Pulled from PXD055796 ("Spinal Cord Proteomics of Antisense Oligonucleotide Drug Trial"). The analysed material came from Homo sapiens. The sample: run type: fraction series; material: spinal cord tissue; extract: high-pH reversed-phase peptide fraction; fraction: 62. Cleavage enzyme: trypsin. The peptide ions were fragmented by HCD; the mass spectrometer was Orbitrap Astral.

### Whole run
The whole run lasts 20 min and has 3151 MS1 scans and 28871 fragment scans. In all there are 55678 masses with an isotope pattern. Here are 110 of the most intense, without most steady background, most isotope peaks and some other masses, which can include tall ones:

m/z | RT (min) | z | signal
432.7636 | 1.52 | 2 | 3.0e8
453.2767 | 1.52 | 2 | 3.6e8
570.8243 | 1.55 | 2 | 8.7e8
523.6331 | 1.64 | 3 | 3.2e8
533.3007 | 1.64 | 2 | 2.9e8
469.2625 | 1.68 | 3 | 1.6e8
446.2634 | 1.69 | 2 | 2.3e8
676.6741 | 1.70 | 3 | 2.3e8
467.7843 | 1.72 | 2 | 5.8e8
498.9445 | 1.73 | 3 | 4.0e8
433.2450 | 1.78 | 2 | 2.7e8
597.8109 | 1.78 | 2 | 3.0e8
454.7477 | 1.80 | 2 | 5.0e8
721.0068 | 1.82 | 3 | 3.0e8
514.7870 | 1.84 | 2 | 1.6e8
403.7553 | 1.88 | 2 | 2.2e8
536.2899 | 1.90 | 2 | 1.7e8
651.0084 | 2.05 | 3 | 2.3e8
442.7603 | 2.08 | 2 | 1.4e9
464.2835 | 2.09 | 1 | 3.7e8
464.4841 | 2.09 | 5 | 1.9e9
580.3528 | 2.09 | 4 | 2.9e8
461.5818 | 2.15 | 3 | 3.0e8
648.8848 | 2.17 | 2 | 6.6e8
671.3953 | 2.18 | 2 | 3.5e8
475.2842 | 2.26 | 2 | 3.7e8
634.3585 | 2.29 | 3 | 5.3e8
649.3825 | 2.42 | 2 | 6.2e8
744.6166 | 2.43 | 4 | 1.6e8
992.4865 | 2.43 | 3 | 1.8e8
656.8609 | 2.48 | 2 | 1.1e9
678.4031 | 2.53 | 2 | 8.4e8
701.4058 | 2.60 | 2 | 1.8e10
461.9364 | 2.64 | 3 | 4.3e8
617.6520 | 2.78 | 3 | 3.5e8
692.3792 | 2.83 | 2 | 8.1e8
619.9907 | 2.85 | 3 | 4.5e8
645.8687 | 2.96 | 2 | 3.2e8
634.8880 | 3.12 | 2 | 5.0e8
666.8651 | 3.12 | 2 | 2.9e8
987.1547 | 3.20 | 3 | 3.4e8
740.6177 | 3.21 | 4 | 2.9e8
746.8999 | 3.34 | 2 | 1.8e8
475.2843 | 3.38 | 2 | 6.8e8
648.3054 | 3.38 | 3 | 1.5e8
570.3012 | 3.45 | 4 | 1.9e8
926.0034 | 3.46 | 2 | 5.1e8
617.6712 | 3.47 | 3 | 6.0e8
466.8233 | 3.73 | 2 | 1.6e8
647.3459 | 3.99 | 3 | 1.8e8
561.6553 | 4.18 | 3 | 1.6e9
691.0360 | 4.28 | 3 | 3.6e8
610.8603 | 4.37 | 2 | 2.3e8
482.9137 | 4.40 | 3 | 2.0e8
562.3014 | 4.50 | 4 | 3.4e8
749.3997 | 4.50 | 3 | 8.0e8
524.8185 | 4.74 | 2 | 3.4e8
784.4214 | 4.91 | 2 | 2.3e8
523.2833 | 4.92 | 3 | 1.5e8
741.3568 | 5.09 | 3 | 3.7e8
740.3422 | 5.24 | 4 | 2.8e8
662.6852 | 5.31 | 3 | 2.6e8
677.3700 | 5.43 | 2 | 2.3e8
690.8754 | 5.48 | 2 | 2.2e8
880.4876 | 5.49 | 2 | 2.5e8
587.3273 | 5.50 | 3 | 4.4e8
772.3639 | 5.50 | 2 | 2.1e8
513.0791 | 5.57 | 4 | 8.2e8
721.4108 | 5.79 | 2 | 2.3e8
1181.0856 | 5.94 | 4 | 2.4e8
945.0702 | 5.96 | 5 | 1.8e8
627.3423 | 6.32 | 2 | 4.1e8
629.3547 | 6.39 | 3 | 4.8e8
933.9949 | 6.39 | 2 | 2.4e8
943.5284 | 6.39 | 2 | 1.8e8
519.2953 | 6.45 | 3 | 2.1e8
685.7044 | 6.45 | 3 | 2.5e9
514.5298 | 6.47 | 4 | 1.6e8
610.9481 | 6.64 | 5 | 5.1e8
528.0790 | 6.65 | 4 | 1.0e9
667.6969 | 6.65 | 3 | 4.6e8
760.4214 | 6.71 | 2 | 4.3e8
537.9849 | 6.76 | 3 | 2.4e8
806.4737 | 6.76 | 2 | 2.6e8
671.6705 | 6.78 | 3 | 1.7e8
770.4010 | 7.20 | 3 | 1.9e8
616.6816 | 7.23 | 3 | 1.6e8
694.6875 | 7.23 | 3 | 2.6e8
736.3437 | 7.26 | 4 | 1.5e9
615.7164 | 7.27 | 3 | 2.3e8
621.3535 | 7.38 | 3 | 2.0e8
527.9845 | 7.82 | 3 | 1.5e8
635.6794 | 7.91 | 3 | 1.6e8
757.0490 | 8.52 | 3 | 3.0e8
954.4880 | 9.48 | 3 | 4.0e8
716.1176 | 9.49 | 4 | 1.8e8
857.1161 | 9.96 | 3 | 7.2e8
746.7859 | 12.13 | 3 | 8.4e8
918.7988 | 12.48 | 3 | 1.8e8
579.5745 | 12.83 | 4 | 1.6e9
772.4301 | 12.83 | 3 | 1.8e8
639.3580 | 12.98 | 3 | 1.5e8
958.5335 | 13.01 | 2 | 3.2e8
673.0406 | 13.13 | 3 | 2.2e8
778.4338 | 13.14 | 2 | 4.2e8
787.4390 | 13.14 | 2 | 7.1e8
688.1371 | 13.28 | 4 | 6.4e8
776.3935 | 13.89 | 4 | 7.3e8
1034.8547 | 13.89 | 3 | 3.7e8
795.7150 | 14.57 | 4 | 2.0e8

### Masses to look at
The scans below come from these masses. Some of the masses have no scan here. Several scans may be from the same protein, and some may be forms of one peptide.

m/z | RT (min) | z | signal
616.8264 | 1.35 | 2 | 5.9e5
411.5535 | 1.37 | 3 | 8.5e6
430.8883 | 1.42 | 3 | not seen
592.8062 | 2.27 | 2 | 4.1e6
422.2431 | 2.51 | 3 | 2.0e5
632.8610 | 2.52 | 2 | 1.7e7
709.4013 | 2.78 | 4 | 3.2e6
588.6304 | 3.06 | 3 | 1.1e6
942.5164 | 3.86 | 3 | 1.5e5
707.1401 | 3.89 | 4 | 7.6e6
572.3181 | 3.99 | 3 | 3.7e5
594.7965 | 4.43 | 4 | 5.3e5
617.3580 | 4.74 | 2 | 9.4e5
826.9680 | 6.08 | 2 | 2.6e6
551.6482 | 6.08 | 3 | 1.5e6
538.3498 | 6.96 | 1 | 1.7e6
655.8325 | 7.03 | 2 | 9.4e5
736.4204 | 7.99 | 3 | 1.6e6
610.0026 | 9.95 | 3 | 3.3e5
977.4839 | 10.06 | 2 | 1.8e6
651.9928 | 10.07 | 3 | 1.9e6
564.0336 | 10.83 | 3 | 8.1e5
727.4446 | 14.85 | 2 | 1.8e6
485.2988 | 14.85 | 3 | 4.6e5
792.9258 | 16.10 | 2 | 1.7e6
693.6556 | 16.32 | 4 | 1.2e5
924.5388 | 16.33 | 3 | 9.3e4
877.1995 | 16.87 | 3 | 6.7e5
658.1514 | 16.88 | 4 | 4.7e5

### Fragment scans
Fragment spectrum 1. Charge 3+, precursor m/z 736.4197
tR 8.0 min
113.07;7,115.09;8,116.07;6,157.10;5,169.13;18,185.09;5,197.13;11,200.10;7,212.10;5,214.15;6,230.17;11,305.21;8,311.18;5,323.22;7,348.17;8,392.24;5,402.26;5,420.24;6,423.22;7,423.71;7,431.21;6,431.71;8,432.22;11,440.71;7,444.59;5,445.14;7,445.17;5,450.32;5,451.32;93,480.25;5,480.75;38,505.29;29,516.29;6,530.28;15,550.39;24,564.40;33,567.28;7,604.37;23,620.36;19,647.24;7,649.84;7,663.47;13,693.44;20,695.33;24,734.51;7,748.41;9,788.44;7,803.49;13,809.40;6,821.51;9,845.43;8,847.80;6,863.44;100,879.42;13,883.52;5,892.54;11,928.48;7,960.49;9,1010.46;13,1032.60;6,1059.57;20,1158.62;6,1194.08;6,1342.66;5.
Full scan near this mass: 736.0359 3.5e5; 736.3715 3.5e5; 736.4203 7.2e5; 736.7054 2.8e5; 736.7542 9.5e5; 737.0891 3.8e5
Peptide call: (tmtpro)-SLDQDPVVRAQ(deam)EIK(tmtpro) [60%]; or (tmtpro)-SLDQDPVVRAQEIK(tmtpro) selected as M+1 [30%]
Either deamidation, or the instrument picked a heavier isotope.
Protein: Heat shock protein 105 kDa (HSPH1, Q92598)
Fragment annotation (top candidate):
451.32: y1
564.40: y2
693.44: y3
392.24: b1
620.36: b3
748.41: b4
863.44: b5
960.49: b6
1059.57: b7
1158.62: b8
1032.60: y6-NH3
845.43: b5-H2O
305.21: tag ion

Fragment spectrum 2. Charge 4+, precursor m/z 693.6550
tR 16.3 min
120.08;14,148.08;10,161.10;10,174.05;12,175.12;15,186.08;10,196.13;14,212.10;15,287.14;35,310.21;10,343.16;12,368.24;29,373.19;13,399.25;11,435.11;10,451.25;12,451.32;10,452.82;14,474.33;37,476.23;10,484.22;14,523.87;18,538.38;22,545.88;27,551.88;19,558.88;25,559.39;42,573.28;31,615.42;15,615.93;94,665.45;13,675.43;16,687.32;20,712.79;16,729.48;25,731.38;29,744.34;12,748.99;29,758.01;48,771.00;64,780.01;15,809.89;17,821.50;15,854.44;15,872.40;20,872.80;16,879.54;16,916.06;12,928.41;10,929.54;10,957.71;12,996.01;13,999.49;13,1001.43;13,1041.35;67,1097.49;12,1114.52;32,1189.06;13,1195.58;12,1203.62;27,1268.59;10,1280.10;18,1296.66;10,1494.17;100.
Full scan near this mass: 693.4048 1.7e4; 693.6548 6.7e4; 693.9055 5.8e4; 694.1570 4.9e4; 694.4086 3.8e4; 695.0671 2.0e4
Peptide call: (tmtpro)-K(tmtpro)PLVALVQTVIENANPWDR [99%]
Protein: Tudor domain-containing protein 7 (TDRD7, Q8NHU6)
Fragment annotation:
175.12: y1
476.23: y3
573.28: y4
287.14: y4 2+
687.32: y5
872.40: y7
1001.43: y8
1114.52: y9
474.33: b3 2+
523.87: b4 2+
559.39: b5 2+
615.93: b6 2+
665.45: b7 2+
729.48: b8 2+
780.01: b9 2+
1097.49: y9-NH3
1195.58: y10-H2O
854.44: y15-H2O 2+
771.00: b9-H2O 2+

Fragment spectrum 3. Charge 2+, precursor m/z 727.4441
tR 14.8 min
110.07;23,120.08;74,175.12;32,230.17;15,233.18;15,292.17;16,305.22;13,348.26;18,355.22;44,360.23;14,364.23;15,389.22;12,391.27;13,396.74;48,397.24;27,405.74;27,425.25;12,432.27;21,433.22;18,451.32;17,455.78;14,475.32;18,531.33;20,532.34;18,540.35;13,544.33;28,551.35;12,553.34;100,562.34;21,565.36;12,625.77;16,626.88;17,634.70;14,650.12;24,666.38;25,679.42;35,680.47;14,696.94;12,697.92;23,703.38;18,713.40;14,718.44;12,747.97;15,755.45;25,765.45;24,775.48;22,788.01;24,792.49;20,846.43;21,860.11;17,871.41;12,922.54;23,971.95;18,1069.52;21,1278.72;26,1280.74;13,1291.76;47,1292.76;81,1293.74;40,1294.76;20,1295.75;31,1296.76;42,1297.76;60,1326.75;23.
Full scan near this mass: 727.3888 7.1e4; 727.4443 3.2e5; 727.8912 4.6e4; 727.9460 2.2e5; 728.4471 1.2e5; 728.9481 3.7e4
Peptide call: (tmtpro)-NLFLVIFQR [95%]
Protein: Nuclear cap-binding protein subunit 1 (NCBP1, Q09161)
Fragment annotation:
175.12: y1
775.48: y6
922.54: y7
532.34: b2
792.49: b4
433.22: y3-NH3
718.44: parent-H2O 2+
120.08: immonium F

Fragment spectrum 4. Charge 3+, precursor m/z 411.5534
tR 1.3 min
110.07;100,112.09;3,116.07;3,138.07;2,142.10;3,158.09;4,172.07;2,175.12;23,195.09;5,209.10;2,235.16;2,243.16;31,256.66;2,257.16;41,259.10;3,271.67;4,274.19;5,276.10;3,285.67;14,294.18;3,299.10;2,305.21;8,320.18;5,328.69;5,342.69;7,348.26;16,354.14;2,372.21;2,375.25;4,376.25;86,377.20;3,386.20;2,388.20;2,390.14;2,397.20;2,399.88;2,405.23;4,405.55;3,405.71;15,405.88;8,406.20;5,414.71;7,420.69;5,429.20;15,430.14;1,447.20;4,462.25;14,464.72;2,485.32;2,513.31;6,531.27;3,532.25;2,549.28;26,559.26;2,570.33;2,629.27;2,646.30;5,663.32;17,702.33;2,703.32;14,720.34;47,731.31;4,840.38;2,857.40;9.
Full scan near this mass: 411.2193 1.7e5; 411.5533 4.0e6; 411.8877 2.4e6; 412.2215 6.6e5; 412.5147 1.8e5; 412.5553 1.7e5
Peptide call: (tmtpro)-AHGNSGMVR [99%]
Protein: Large ribosomal subunit protein eL33 (RPL35A, P18077)
Fragment annotation:
175.12: y1
274.19: y2
405.23: y3
462.25: y4
549.28: y5
663.32: y6
720.34: y7
857.40: y8
429.20: y8 2+
376.25: b1
513.31: b2
257.16: b2 2+
570.33: b3
285.67: b3 2+
342.69: b4 2+
386.20: b5 2+
414.71: b6 2+
158.09: y1-NH3
388.20: y3-NH3
531.27: y5-H2O
532.25: y5-NH3
646.30: y6-NH3
702.33: y7-H2O
703.32: y7-NH3
840.38: y8-NH3
420.69: y8-NH3 2+
377.20: b5-H2O 2+
405.71: b6-H2O 2+
406.20: b6-NH3 2+
348.26: a1
485.32: a2
405.55: parent-H2O 3+
405.88: parent-NH3 3+
172.07: int. GN
195.09: int. HG
259.10: int. GNS
276.10: int. SGM
390.14: int. NSGM
110.07: immonium H
112.09: immonium R-NH3
305.21: tag ion

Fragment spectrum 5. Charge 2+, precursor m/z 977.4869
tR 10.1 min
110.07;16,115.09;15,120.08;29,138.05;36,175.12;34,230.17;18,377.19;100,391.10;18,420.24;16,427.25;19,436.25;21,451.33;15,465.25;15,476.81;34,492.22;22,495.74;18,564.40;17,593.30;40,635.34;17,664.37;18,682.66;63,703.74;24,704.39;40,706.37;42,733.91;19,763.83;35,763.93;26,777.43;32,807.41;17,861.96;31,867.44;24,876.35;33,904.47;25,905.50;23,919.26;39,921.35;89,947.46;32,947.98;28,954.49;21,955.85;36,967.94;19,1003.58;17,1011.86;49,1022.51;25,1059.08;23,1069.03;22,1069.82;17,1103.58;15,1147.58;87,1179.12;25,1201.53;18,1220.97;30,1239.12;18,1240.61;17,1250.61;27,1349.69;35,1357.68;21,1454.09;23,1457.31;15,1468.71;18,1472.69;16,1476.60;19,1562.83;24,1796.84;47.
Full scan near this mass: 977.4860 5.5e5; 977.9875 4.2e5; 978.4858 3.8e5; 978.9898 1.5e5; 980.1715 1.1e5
Peptide call: (tmtpro)-C(cam)NLDGSGLEVIDAMR [99%]
Protein: Prolow-density lipoprotein receptor-related protein 1 (LRP1, Q07954)
Fragment annotation:
175.12: y1
377.19: y3
492.22: y4
704.39: y6
1147.58: y11
465.25: b1
807.41: b4
1250.61: b9
1349.69: b10
1357.68: y13-H2O
1472.69: y14-NH3
664.37: a3

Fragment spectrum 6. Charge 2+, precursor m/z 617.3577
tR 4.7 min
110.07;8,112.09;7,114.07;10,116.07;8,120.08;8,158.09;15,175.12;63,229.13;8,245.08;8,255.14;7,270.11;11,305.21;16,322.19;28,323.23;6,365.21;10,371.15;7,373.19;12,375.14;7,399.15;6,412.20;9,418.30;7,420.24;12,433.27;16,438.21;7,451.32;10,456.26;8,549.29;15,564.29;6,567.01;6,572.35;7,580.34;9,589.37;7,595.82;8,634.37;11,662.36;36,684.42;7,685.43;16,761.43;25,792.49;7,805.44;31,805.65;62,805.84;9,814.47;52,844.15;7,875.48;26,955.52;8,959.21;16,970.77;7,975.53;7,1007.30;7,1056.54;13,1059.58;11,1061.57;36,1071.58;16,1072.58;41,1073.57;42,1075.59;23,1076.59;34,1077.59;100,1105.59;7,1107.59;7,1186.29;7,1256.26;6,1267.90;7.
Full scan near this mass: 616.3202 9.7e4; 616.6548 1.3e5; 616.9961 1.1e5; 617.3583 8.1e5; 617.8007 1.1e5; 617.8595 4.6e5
Peptide call: (tmtpro)-DEIVNIAR [99%]
Protein: Large ribosomal subunit protein uL11 (RPL12, P30050)
Fragment annotation:
175.12: y1
572.35: y5
685.43: y6
814.47: y7
420.24: b1
549.29: b2
662.36: b3
761.43: b4
875.48: b5
1059.58: b7
158.09: y1-NH3
229.13: y2-NH3
456.26: y4-NH3
634.37: a3
112.09: immonium R-NH3
305.21: tag ion

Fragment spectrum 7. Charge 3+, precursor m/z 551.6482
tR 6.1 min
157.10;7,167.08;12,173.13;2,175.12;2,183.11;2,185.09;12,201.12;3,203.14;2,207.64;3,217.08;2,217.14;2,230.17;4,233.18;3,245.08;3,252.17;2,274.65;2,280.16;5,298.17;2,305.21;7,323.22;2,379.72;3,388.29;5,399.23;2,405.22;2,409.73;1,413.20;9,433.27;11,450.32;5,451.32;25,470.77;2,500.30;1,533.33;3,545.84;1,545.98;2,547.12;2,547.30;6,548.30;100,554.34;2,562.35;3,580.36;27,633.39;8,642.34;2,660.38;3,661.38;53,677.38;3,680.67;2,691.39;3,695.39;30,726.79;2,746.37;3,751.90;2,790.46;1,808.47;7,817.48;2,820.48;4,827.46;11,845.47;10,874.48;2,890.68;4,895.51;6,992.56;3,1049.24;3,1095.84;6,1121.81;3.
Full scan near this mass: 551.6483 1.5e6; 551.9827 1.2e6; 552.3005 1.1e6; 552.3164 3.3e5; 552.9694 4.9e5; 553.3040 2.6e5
Peptide call: (tmtpro)-QDLPSLDEK(tmtpro) [99%]
Protein: Heat shock protein 105 kDa (HSPH1, Q92598)
Fragment annotation:
451.32: y1
580.36: y2
695.39: y3
808.47: y4
895.51: y5
992.56: y6
433.27: b1
548.30: b2
661.38: b3
845.47: b5
562.35: y2-H2O
677.38: y3-H2O
790.46: y4-H2O
827.46: b5-H2O
633.39: a3
545.98: parent-NH3 3+
157.10: int. PS-CO
167.08: int. PS-H2O
173.13: int. SL-CO
183.11: int. SL-H2O
185.09: int. PS
201.12: int. SL
217.08: int. DE-CO
245.08: int. DE
280.16: int. LPS-H2O
298.17: int. LPS
413.20: int. DLPS
305.21: tag ion

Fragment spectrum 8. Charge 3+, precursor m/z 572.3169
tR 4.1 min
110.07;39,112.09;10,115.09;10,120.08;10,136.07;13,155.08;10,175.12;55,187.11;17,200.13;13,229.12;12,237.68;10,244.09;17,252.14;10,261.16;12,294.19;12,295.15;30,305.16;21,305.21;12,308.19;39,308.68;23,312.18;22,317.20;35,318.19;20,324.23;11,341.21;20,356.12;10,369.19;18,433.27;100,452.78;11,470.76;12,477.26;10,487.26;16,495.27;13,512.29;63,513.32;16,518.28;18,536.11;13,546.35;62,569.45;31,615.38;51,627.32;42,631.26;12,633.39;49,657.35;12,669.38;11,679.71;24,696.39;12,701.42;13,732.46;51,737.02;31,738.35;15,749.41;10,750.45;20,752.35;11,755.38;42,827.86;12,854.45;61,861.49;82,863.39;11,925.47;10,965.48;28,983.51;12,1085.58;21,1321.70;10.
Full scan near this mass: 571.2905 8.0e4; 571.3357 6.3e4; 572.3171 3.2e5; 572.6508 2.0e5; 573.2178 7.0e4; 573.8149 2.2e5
Peptide call: (tmtpro)-QLSVEVQDSIHR [99%]
Protein: Ras and Rab interactor 3 (RIN3, Q8TB24)
Fragment annotation:
175.12: y1
312.18: y2
512.29: y4
627.32: y5
755.38: y6
854.45: y7
433.27: b1
546.35: b2
633.39: b3
732.46: b4
861.49: b5
295.15: y2-NH3
305.16: y5-H2O 2+
738.35: y6-NH3
369.19: y6-H2O 2+
965.48: y8-H2O
187.11: int. SV
229.12: int. VE
244.09: int. QD
110.07: immonium H
112.09: immonium R-NH3
305.21: tag ion

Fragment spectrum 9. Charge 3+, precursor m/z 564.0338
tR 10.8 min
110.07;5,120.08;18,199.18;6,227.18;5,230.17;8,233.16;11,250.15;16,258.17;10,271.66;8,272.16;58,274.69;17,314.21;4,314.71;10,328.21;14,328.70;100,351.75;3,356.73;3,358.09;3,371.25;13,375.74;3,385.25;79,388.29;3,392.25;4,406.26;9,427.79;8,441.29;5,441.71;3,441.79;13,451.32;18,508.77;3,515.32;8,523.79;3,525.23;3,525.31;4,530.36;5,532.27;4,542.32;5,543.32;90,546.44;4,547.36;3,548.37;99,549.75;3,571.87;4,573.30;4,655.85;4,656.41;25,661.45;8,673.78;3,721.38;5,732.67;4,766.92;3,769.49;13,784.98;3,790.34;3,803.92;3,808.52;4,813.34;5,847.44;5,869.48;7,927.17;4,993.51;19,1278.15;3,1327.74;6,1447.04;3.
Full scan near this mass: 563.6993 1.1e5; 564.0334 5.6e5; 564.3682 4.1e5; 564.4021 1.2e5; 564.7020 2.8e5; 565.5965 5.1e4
Peptide call: (tmtpro)-THILLFLPK(tmtpro) [99%]
Protein: Protein disulfide-isomerase (P4HB, P07237)
Fragment annotation:
451.32: y1
548.37: y2
274.69: y2 2+
661.45: y3
808.52: y4
406.26: b1
543.32: b2
272.16: b2 2+
656.41: b3
328.70: b3 2+
769.49: b4
385.25: b4 2+
441.79: b5 2+
515.32: b6 2+
530.36: y2-H2O
525.31: b2-H2O
110.07: immonium H
120.08: immonium F

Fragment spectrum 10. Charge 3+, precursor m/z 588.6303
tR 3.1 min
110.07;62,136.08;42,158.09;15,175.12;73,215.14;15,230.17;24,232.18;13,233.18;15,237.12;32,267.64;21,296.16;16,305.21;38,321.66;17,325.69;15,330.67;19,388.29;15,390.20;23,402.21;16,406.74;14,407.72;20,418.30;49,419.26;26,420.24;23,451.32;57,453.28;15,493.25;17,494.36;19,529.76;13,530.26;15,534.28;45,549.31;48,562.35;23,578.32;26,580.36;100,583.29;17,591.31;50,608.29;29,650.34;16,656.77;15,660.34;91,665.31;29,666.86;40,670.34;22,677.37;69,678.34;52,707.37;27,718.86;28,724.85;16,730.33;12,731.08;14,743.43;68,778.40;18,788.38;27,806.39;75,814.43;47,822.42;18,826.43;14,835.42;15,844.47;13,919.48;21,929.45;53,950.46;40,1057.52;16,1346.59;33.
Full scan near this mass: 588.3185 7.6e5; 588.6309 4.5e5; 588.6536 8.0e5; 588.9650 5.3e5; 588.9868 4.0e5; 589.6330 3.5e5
Peptide call: (tmtpro)-IC(cam)EQDHQNFLR [99%]
Protein: Heat shock protein 105 kDa (HSPH1, Q92598)
Fragment annotation:
175.12: y1
549.31: y4
677.37: y5
814.43: y6
407.72: y6 2+
929.45: y7
1057.52: y8
1346.59: y10
418.30: b1
578.32: b2
707.37: b3
835.42: b4
950.46: b5
608.29: b7 2+
665.31: b8 2+
158.09: y1-NH3
660.34: y5-NH3
730.33: b9-NH3 2+
110.07: immonium H
305.21: tag ion

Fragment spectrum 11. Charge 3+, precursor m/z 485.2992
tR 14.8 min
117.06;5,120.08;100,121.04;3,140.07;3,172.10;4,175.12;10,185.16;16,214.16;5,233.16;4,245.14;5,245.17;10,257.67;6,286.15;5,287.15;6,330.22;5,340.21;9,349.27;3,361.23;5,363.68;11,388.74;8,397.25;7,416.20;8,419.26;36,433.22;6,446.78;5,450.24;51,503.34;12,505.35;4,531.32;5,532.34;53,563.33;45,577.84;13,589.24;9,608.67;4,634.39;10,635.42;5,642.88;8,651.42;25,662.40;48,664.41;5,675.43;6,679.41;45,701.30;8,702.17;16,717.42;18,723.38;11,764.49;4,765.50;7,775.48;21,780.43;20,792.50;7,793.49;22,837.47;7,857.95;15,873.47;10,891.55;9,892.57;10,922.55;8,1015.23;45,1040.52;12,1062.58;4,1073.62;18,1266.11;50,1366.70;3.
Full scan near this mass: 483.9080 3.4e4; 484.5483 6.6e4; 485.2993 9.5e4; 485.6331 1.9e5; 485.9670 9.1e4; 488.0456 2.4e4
Same neutral mass as scan 3, at another charge and at about the same time. The peaks in common include that scan's b2, b4, y1, y6 and y7.
Peptide call: (tmtpro)-NLFLVIFQR [99%]
Protein: Nuclear cap-binding protein subunit 1 (NCBP1, Q09161)
Fragment annotation:
175.12: y1
450.24: y3
563.33: y4
662.40: y5
775.48: y6
922.55: y7
419.26: b1
532.34: b2
679.41: b3
792.50: b4
891.55: b5
286.15: y2-NH3
433.22: y3-NH3
651.42: a3
120.08: immonium F

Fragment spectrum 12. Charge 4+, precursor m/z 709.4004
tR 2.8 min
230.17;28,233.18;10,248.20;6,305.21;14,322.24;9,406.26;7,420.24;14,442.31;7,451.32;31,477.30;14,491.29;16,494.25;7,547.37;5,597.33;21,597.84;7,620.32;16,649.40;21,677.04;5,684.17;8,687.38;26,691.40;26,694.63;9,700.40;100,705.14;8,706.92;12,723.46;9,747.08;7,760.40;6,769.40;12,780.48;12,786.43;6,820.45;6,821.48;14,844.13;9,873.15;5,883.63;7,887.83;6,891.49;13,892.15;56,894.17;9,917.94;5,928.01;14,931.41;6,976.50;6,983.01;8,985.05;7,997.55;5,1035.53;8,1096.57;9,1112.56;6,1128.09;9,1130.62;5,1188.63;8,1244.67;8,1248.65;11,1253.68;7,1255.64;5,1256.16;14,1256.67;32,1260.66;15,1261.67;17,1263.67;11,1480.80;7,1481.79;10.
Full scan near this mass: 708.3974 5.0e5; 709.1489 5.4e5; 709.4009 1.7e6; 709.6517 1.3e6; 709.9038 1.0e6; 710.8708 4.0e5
Peptide call: (tmtpro)-DK(tmtpro)EPDTQDADEVK(tmtpro)K(tmtpro) [99%]
Protein: Kinesin heavy chain isoform 5A (KIF5A, Q12840)
Fragment annotation:
451.32: y1
883.63: y2
442.31: y2 2+
649.40: y6 2+
706.92: y7 2+
420.24: b1
491.29: b3 2+
597.33: b5 2+
769.40: b8 2+
547.37: y4-H2O 2+
983.01: y12-H2O 2+
760.40: b8-H2O 2+
917.94: b11-H2O 2+
705.14: parent-NH3 4+
305.21: tag ion

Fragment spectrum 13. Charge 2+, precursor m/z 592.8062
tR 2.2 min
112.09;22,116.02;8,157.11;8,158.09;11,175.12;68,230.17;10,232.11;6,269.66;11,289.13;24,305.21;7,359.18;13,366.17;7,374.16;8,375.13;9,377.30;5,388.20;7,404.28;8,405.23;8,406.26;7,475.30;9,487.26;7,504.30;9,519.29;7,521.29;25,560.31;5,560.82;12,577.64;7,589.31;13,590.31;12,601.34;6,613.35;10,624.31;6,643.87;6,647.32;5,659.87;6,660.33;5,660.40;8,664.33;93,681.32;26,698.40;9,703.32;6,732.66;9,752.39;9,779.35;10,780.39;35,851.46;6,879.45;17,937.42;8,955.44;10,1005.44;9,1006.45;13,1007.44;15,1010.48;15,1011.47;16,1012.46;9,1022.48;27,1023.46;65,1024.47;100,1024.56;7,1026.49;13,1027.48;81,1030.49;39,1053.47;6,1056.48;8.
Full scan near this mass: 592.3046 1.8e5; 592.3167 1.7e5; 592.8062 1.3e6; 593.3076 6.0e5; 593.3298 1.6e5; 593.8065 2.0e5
Peptide call: (tmtpro)-TDC(cam)VVMR [99%]
Protein: Heterogeneous nuclear ribonucleoproteins A2/B1 (HNRNPA2B1, P22626) (or a close relative)
Fragment annotation:
175.12: y1
405.23: y3
504.30: y4
664.33: y5
779.35: y6
406.26: b1
521.29: b2
681.32: b3
780.39: b4
879.45: b5
1010.48: b6
157.11: y1-H2O
158.09: y1-NH3
289.13: y2-NH3
388.20: y3-NH3
487.26: y4-NH3
752.39: a4
851.46: a5
375.13: int. DC(cam)V
112.09: immonium R-NH3
305.21: tag ion
1011.47: b6 13C

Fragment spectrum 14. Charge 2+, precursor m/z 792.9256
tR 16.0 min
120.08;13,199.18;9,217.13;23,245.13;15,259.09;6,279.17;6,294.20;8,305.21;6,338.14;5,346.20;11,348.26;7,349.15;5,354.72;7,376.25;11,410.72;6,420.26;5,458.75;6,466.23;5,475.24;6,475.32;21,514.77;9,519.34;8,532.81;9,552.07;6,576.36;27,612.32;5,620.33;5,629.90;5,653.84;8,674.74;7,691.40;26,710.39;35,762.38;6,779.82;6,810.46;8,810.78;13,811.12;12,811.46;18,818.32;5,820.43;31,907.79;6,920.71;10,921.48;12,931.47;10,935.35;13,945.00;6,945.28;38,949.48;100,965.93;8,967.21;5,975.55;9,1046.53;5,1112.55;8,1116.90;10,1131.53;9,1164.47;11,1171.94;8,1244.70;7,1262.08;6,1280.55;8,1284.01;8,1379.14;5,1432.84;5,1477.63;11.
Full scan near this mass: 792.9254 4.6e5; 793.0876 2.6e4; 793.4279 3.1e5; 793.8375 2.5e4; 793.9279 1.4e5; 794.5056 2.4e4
Peptide call: (tmtpro)-AVTDEEPFLIF [99%]
Protein: Prolow-density lipoprotein receptor-related protein 1 (LRP1, Q07954)
Fragment annotation:
279.17: y2
376.25: b1
475.32: b2
576.36: b3
691.40: b4
820.43: b5
949.48: b6
1046.53: b7
931.47: b6-H2O
348.26: a1
921.48: a6
120.08: immonium F
305.21: tag ion

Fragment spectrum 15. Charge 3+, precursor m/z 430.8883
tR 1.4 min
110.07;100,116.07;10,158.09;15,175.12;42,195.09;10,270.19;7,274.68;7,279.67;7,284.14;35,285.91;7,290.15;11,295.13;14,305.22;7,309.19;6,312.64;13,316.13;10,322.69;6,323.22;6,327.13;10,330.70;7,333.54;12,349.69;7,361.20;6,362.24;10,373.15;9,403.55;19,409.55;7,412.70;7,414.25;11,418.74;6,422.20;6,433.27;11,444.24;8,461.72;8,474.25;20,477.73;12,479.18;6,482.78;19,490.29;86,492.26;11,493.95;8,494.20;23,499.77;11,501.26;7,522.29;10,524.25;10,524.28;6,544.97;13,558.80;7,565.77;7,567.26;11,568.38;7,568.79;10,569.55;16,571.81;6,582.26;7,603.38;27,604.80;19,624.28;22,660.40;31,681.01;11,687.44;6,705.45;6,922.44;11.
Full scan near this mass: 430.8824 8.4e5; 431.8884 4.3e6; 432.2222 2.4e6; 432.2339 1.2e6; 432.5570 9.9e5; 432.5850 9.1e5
Peptide call: (tmtpro)-GAGLGHGM(ox)DR [99%]
Protein: Heterogeneous nuclear ribonucleoprotein M (HNRNPM, P52272)
Fragment annotation:
175.12: y1
290.15: y2
494.20: y4
316.13: y5 2+
362.24: b1
433.27: b2
490.29: b3
603.38: b4
660.40: b5
501.26: b8 2+
158.09: y1-NH3
567.26: y5-CH4SO
284.14: y5-CH4SO 2+
624.28: y6-CH4SO
418.74: b7-H2O 2+
492.26: b8-H2O 2+
409.55: parent-CH4SO 3+
195.09: int. GH
110.07: immonium H

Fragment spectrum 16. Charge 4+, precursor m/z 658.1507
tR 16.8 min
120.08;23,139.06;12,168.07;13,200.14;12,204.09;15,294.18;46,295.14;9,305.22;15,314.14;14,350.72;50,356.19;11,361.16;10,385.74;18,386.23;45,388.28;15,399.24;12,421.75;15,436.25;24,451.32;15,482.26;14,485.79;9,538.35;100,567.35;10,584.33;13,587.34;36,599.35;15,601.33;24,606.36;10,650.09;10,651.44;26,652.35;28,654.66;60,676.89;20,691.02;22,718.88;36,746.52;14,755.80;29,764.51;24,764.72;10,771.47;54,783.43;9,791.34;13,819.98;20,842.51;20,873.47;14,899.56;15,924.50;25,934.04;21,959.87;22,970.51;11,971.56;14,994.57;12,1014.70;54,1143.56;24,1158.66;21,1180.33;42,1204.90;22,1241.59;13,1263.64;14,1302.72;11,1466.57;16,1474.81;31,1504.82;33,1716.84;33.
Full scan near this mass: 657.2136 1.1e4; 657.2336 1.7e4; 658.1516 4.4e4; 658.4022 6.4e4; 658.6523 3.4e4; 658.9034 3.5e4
Peptide call: (tmtpro)-GPQLAAQNLGISLANLLLSK(tmtpro) [90%]
Protein: Porphobilinogen deaminase (HMBS, P08397)
Fragment annotation:
451.32: y1
538.35: y2
651.44: y3
764.51: y4
587.34: b3
771.47: b5
842.51: b6
746.52: y4-H2O

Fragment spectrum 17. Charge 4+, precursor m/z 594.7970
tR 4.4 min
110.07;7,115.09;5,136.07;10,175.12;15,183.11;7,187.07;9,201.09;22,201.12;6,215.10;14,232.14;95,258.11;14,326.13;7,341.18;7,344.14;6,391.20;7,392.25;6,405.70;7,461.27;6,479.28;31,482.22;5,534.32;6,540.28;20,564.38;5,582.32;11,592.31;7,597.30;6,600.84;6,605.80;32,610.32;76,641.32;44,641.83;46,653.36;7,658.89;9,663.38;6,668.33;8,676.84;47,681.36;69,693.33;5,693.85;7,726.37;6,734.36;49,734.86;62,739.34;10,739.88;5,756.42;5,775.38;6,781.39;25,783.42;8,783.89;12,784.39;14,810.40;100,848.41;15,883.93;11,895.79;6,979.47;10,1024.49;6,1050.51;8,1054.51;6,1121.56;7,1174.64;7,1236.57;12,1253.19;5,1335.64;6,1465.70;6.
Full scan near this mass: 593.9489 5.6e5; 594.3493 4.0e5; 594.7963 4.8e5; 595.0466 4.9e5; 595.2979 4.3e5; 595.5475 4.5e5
Peptide call: (tmtpro)-SSMAEVDAAMAARPHSIDGR [99%]
Protein: Heterogeneous nuclear ribonucleoproteins A2/B1 (HNRNPA2B1, P22626)
Fragment annotation:
175.12: y1
232.14: y2
781.39: y7
391.20: y7 2+
540.28: y10 2+
605.80: y11 2+
641.32: y12 2+
676.84: y13 2+
734.36: y14 2+
783.89: y15 2+
848.41: y16 2+
883.93: y17 2+
479.28: b2
610.32: b3
681.36: b4
810.40: b5
1024.49: b7
597.30: y11-NH3 2+
1335.64: y13-NH3
668.33: y13-NH3 2+
775.38: y15-NH3 2+
461.27: b2-H2O
592.31: b3-H2O
582.32: a3
653.36: a4
187.07: int. DA
201.09: int. AE
201.12: int. SI
258.11: int. DAA
326.13: int. EVD-H2O
344.14: int. EVD
110.07: immonium H
641.83: y12 2+ 13C
734.86: y14 2+ 13C
784.39: y15 2+ 13C

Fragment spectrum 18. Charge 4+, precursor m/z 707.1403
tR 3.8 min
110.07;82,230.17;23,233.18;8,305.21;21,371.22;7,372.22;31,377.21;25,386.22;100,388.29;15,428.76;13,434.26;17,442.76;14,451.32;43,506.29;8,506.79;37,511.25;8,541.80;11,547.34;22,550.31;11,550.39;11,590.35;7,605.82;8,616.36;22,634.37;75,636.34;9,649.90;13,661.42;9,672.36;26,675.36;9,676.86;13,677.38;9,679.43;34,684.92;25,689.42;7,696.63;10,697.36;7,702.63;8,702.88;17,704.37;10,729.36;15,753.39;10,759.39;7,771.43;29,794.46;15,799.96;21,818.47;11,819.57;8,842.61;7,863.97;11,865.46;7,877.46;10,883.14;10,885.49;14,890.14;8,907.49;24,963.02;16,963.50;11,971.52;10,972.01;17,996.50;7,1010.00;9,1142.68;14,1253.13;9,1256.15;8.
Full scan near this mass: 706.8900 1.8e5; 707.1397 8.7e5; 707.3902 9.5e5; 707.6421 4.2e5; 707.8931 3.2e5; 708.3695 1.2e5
Peptide call: (tmtpro)-ELSHLQSENDAAK(tmtpro)DEVK(tmtpro) [99%]
Protein: Kinesin heavy chain isoform 5A (KIF5A, Q12840)
Fragment annotation:
451.32: y1
550.39: y2
679.43: y3
794.46: y4
684.92: y7 2+
863.97: y10 2+
907.49: y11 2+
971.52: y12 2+
434.26: b1
547.34: b2
634.37: b3
771.43: b4
386.22: b4 2+
442.76: b5 2+
506.79: b6 2+
550.31: b7 2+
729.36: b10 2+
759.39: b15 3+
661.42: y3-H2O
963.02: y12-NH3 2+
616.36: b3-H2O
377.21: b4-H2O 2+
541.80: b7-NH3 2+
605.82: b8-H2O 2+
702.63: parent-H2O 4+
702.88: parent-NH3 4+
677.38: int. K(tmtpro)DE
110.07: immonium H
305.21: tag ion

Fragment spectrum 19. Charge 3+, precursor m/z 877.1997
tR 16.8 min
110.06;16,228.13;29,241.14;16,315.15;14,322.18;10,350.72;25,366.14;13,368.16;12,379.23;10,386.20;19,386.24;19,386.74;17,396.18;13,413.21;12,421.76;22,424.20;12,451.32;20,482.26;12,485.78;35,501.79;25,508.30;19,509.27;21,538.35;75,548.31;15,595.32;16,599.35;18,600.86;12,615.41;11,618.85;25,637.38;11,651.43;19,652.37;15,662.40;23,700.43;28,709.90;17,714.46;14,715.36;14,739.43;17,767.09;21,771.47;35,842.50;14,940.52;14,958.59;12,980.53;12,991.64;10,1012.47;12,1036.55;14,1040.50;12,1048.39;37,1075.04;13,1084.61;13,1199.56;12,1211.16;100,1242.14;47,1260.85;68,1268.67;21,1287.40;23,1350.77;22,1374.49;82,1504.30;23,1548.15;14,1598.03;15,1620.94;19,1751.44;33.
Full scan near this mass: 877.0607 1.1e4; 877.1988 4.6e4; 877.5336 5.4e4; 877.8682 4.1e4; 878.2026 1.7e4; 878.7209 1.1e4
The same neutral mass as scan 16, in a different charge state and at about the same time. Recurring here: that scan's b5, b6, y1, y2 and y3.
Peptide call: (tmtpro)-GPQLAAQNLGISLANLLLSK(tmtpro) [90%]
Protein: Porphobilinogen deaminase (HMBS, P08397)
Fragment annotation:
451.32: y1
538.35: y2
651.43: y3
991.64: y6
700.43: b4
771.47: b5
842.50: b6
1084.61: b8
1350.77: b11-NH3
1620.94: b14-H2O

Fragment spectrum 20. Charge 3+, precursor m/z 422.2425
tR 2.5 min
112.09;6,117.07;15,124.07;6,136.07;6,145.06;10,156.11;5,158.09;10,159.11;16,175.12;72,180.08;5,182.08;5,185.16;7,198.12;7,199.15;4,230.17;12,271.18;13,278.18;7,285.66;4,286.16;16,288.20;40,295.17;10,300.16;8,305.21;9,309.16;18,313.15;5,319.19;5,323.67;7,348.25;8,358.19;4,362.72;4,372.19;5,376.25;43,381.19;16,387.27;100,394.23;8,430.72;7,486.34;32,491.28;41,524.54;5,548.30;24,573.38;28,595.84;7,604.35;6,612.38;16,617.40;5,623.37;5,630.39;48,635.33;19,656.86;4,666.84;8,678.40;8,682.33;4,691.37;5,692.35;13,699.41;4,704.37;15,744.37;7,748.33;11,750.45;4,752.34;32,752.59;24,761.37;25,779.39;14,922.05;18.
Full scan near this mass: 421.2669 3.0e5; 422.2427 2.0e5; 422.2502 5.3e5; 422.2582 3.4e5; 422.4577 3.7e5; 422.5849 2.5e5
Peptide call: (tmtpro)-ADGSGSVVLR [99%]
Protein: Prolow-density lipoprotein receptor-related protein 1 (LRP1, Q07954)
Fragment annotation:
175.12: y1
288.20: y2
387.27: y3
486.34: y4
573.38: y5
630.39: y6
376.25: b1
491.28: b2
548.30: b3
635.33: b4
692.35: b5
779.39: b6
158.09: y1-NH3
271.18: y2-NH3
278.18: y5-H2O 2+
612.38: y6-H2O
699.41: y7-H2O
761.37: b6-H2O
348.25: a1
117.07: int. GS-CO
145.06: int. GS
199.15: int. VV
112.09: immonium R-NH3
305.21: tag ion

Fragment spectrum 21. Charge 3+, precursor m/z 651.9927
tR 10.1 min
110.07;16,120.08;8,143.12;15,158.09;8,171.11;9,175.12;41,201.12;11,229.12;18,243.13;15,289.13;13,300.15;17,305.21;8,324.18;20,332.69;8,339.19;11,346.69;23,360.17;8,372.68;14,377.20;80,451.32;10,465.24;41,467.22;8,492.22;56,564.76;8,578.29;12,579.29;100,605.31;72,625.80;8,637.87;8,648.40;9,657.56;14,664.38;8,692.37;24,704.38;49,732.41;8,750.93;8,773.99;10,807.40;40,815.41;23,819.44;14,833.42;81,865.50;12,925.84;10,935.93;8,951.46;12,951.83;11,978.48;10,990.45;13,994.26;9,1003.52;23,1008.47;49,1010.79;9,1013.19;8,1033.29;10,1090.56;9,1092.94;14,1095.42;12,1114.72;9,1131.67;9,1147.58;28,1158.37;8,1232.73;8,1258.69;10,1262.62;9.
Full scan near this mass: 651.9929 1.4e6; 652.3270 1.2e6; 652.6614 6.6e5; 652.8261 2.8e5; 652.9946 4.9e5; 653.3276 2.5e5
The same neutral mass as scan 5, in a different charge state and at about the same time. The peaks in common include scan 5's b1, b4, y1, y3, y4, y6 and y11.
Peptide call: (tmtpro)-C(cam)NLDGSGLEVIDAMR [99%]
Protein: Prolow-density lipoprotein receptor-related protein 1 (LRP1, Q07954)
Fragment annotation:
175.12: y1
377.20: y3
492.22: y4
605.31: y5
704.38: y6
833.42: y7
1003.52: y9
1090.56: y10
1147.58: y11
465.24: b1
579.29: b2
692.37: b3
807.40: b4
951.46: b6
1008.47: b7
158.09: y1-NH3
289.13: y2-NH3
360.17: y3-NH3
815.41: y7-H2O
990.45: b7-H2O
664.38: a3
143.12: int. GL-CO
171.11: int. GL
201.12: int. LD-CO
229.12: int. LD
243.13: int. LE
300.15: int. GLE
305.21: tag ion

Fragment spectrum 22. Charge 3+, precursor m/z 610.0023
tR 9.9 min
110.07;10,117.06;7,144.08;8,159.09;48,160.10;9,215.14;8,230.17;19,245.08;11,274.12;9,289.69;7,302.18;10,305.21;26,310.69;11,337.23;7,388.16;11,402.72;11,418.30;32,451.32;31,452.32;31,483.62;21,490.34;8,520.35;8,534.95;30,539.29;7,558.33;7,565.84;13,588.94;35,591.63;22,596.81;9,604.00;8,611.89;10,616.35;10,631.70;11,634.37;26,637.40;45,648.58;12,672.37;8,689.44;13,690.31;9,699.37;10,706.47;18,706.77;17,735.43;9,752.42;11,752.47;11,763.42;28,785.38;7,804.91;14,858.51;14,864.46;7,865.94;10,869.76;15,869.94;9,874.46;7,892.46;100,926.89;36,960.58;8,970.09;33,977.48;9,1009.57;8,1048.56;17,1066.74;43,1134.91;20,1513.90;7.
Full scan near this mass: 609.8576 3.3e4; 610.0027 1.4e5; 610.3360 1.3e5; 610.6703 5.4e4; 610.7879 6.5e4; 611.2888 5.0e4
Peptide call: (tmtpro)-LTDEELADWK(tmtpro) [99%]
Protein: Signal transducer and activator of transcription 3 (STAT3, P40763)
Fragment annotation:
451.32: y1
637.40: y2
752.42: y3
418.30: b1
634.37: b3
763.42: b4
892.46: b5
310.69: y2-NH3 2+
1048.56: y6-NH3
874.46: b5-H2O
864.46: a5
604.00: parent-H2O 3+
159.09: immonium W
305.21: tag ion
160.10: immonium W 13C

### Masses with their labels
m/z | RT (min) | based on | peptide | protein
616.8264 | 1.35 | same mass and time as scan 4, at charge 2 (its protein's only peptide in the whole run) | (tmtpro)-AHGNSGMVR | RPL35A (rests on one peptide)
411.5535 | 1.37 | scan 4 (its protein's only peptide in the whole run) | (tmtpro)-AHGNSGMVR | RPL35A (rests on one peptide)
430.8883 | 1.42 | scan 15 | (tmtpro)-GAGLGHGM(ox)DR | HNRNPM
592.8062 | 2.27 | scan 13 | (tmtpro)-TDC(cam)VVMR | HNRNPA2B1 (or a close relative)
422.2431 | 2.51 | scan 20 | (tmtpro)-ADGSGSVVLR | LRP1
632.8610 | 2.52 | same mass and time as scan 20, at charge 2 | (tmtpro)-ADGSGSVVLR | LRP1
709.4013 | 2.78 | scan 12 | (tmtpro)-DK(tmtpro)EPDTQDADEVK(tmtpro)K(tmtpro) | KIF5A
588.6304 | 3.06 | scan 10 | (tmtpro)-IC(cam)EQDHQNFLR | HSPH1
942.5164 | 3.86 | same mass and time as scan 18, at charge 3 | (tmtpro)-ELSHLQSENDAAK(tmtpro)DEVK(tmtpro) | KIF5A
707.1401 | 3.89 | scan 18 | (tmtpro)-ELSHLQSENDAAK(tmtpro)DEVK(tmtpro) | KIF5A
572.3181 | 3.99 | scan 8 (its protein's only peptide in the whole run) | (tmtpro)-QLSVEVQDSIHR | RIN3 (rests on one peptide)
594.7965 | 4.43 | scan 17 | (tmtpro)-SSMAEVDAAMAARPHSIDGR | HNRNPA2B1
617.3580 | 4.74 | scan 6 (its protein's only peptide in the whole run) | (tmtpro)-DEIVNIAR | RPL12 (rests on one peptide)
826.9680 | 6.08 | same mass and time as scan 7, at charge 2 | (tmtpro)-QDLPSLDEK(tmtpro) | HSPH1
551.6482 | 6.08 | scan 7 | (tmtpro)-QDLPSLDEK(tmtpro) | HSPH1
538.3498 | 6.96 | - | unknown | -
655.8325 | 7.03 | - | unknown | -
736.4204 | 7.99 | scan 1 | (tmtpro)-SLDQDPVVRAQ(deam)EIK(tmtpro) (uncertain) | HSPH1
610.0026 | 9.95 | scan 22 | (tmtpro)-LTDEELADWK(tmtpro) | STAT3
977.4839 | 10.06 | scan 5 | (tmtpro)-C(cam)NLDGSGLEVIDAMR | LRP1
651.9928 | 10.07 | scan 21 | (tmtpro)-C(cam)NLDGSGLEVIDAMR | LRP1
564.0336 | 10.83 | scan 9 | (tmtpro)-THILLFLPK(tmtpro) | P4HB
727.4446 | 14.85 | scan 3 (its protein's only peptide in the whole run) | (tmtpro)-NLFLVIFQR | NCBP1 (rests on one peptide)
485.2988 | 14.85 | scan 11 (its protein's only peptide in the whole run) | (tmtpro)-NLFLVIFQR | NCBP1 (rests on one peptide)
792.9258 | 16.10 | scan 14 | (tmtpro)-AVTDEEPFLIF | LRP1
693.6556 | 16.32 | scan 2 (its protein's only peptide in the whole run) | (tmtpro)-K(tmtpro)PLVALVQTVIENANPWDR | TDRD7 (rests on one peptide)
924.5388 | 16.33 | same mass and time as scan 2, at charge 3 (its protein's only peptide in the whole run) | (tmtpro)-K(tmtpro)PLVALVQTVIENANPWDR | TDRD7 (rests on one peptide)
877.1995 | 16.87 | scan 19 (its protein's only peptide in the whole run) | (tmtpro)-GPQLAAQNLGISLANLLLSK(tmtpro) | HMBS (rests on one peptide)
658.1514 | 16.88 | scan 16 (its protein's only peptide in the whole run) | (tmtpro)-GPQLAAQNLGISLANLLLSK(tmtpro) | HMBS (rests on one peptide)

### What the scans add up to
- Scans 1, 7 and 10: 3 peptides of Heat shock protein 105 kDa (HSPH1, Q92598). These scans cover residues 186-194, 657-667 and 773-786 of its 858 residues.
- Scans 5, 14, 20 and 21: 3 peptides of Prolow-density lipoprotein receptor-related protein 1 (LRP1, Q07954). These scans cover residues 1769-1783, 1815-1824 and 3023-3033 of its 4544 residues.
- Scans 12 and 18: 2 peptides of Kinesin heavy chain isoform 5A (KIF5A, Q12840). These scans cover residues 469-485 and 684-697 of its 1032 residues.
- Scans 13 and 17: 2 peptides of Heterogeneous nuclear ribonucleoproteins A2/B1 (HNRNPA2B1, P22626). These scans cover residues 48-54 and 70-89 of its 353 residues. 1 of the peptides could also come from a close relative.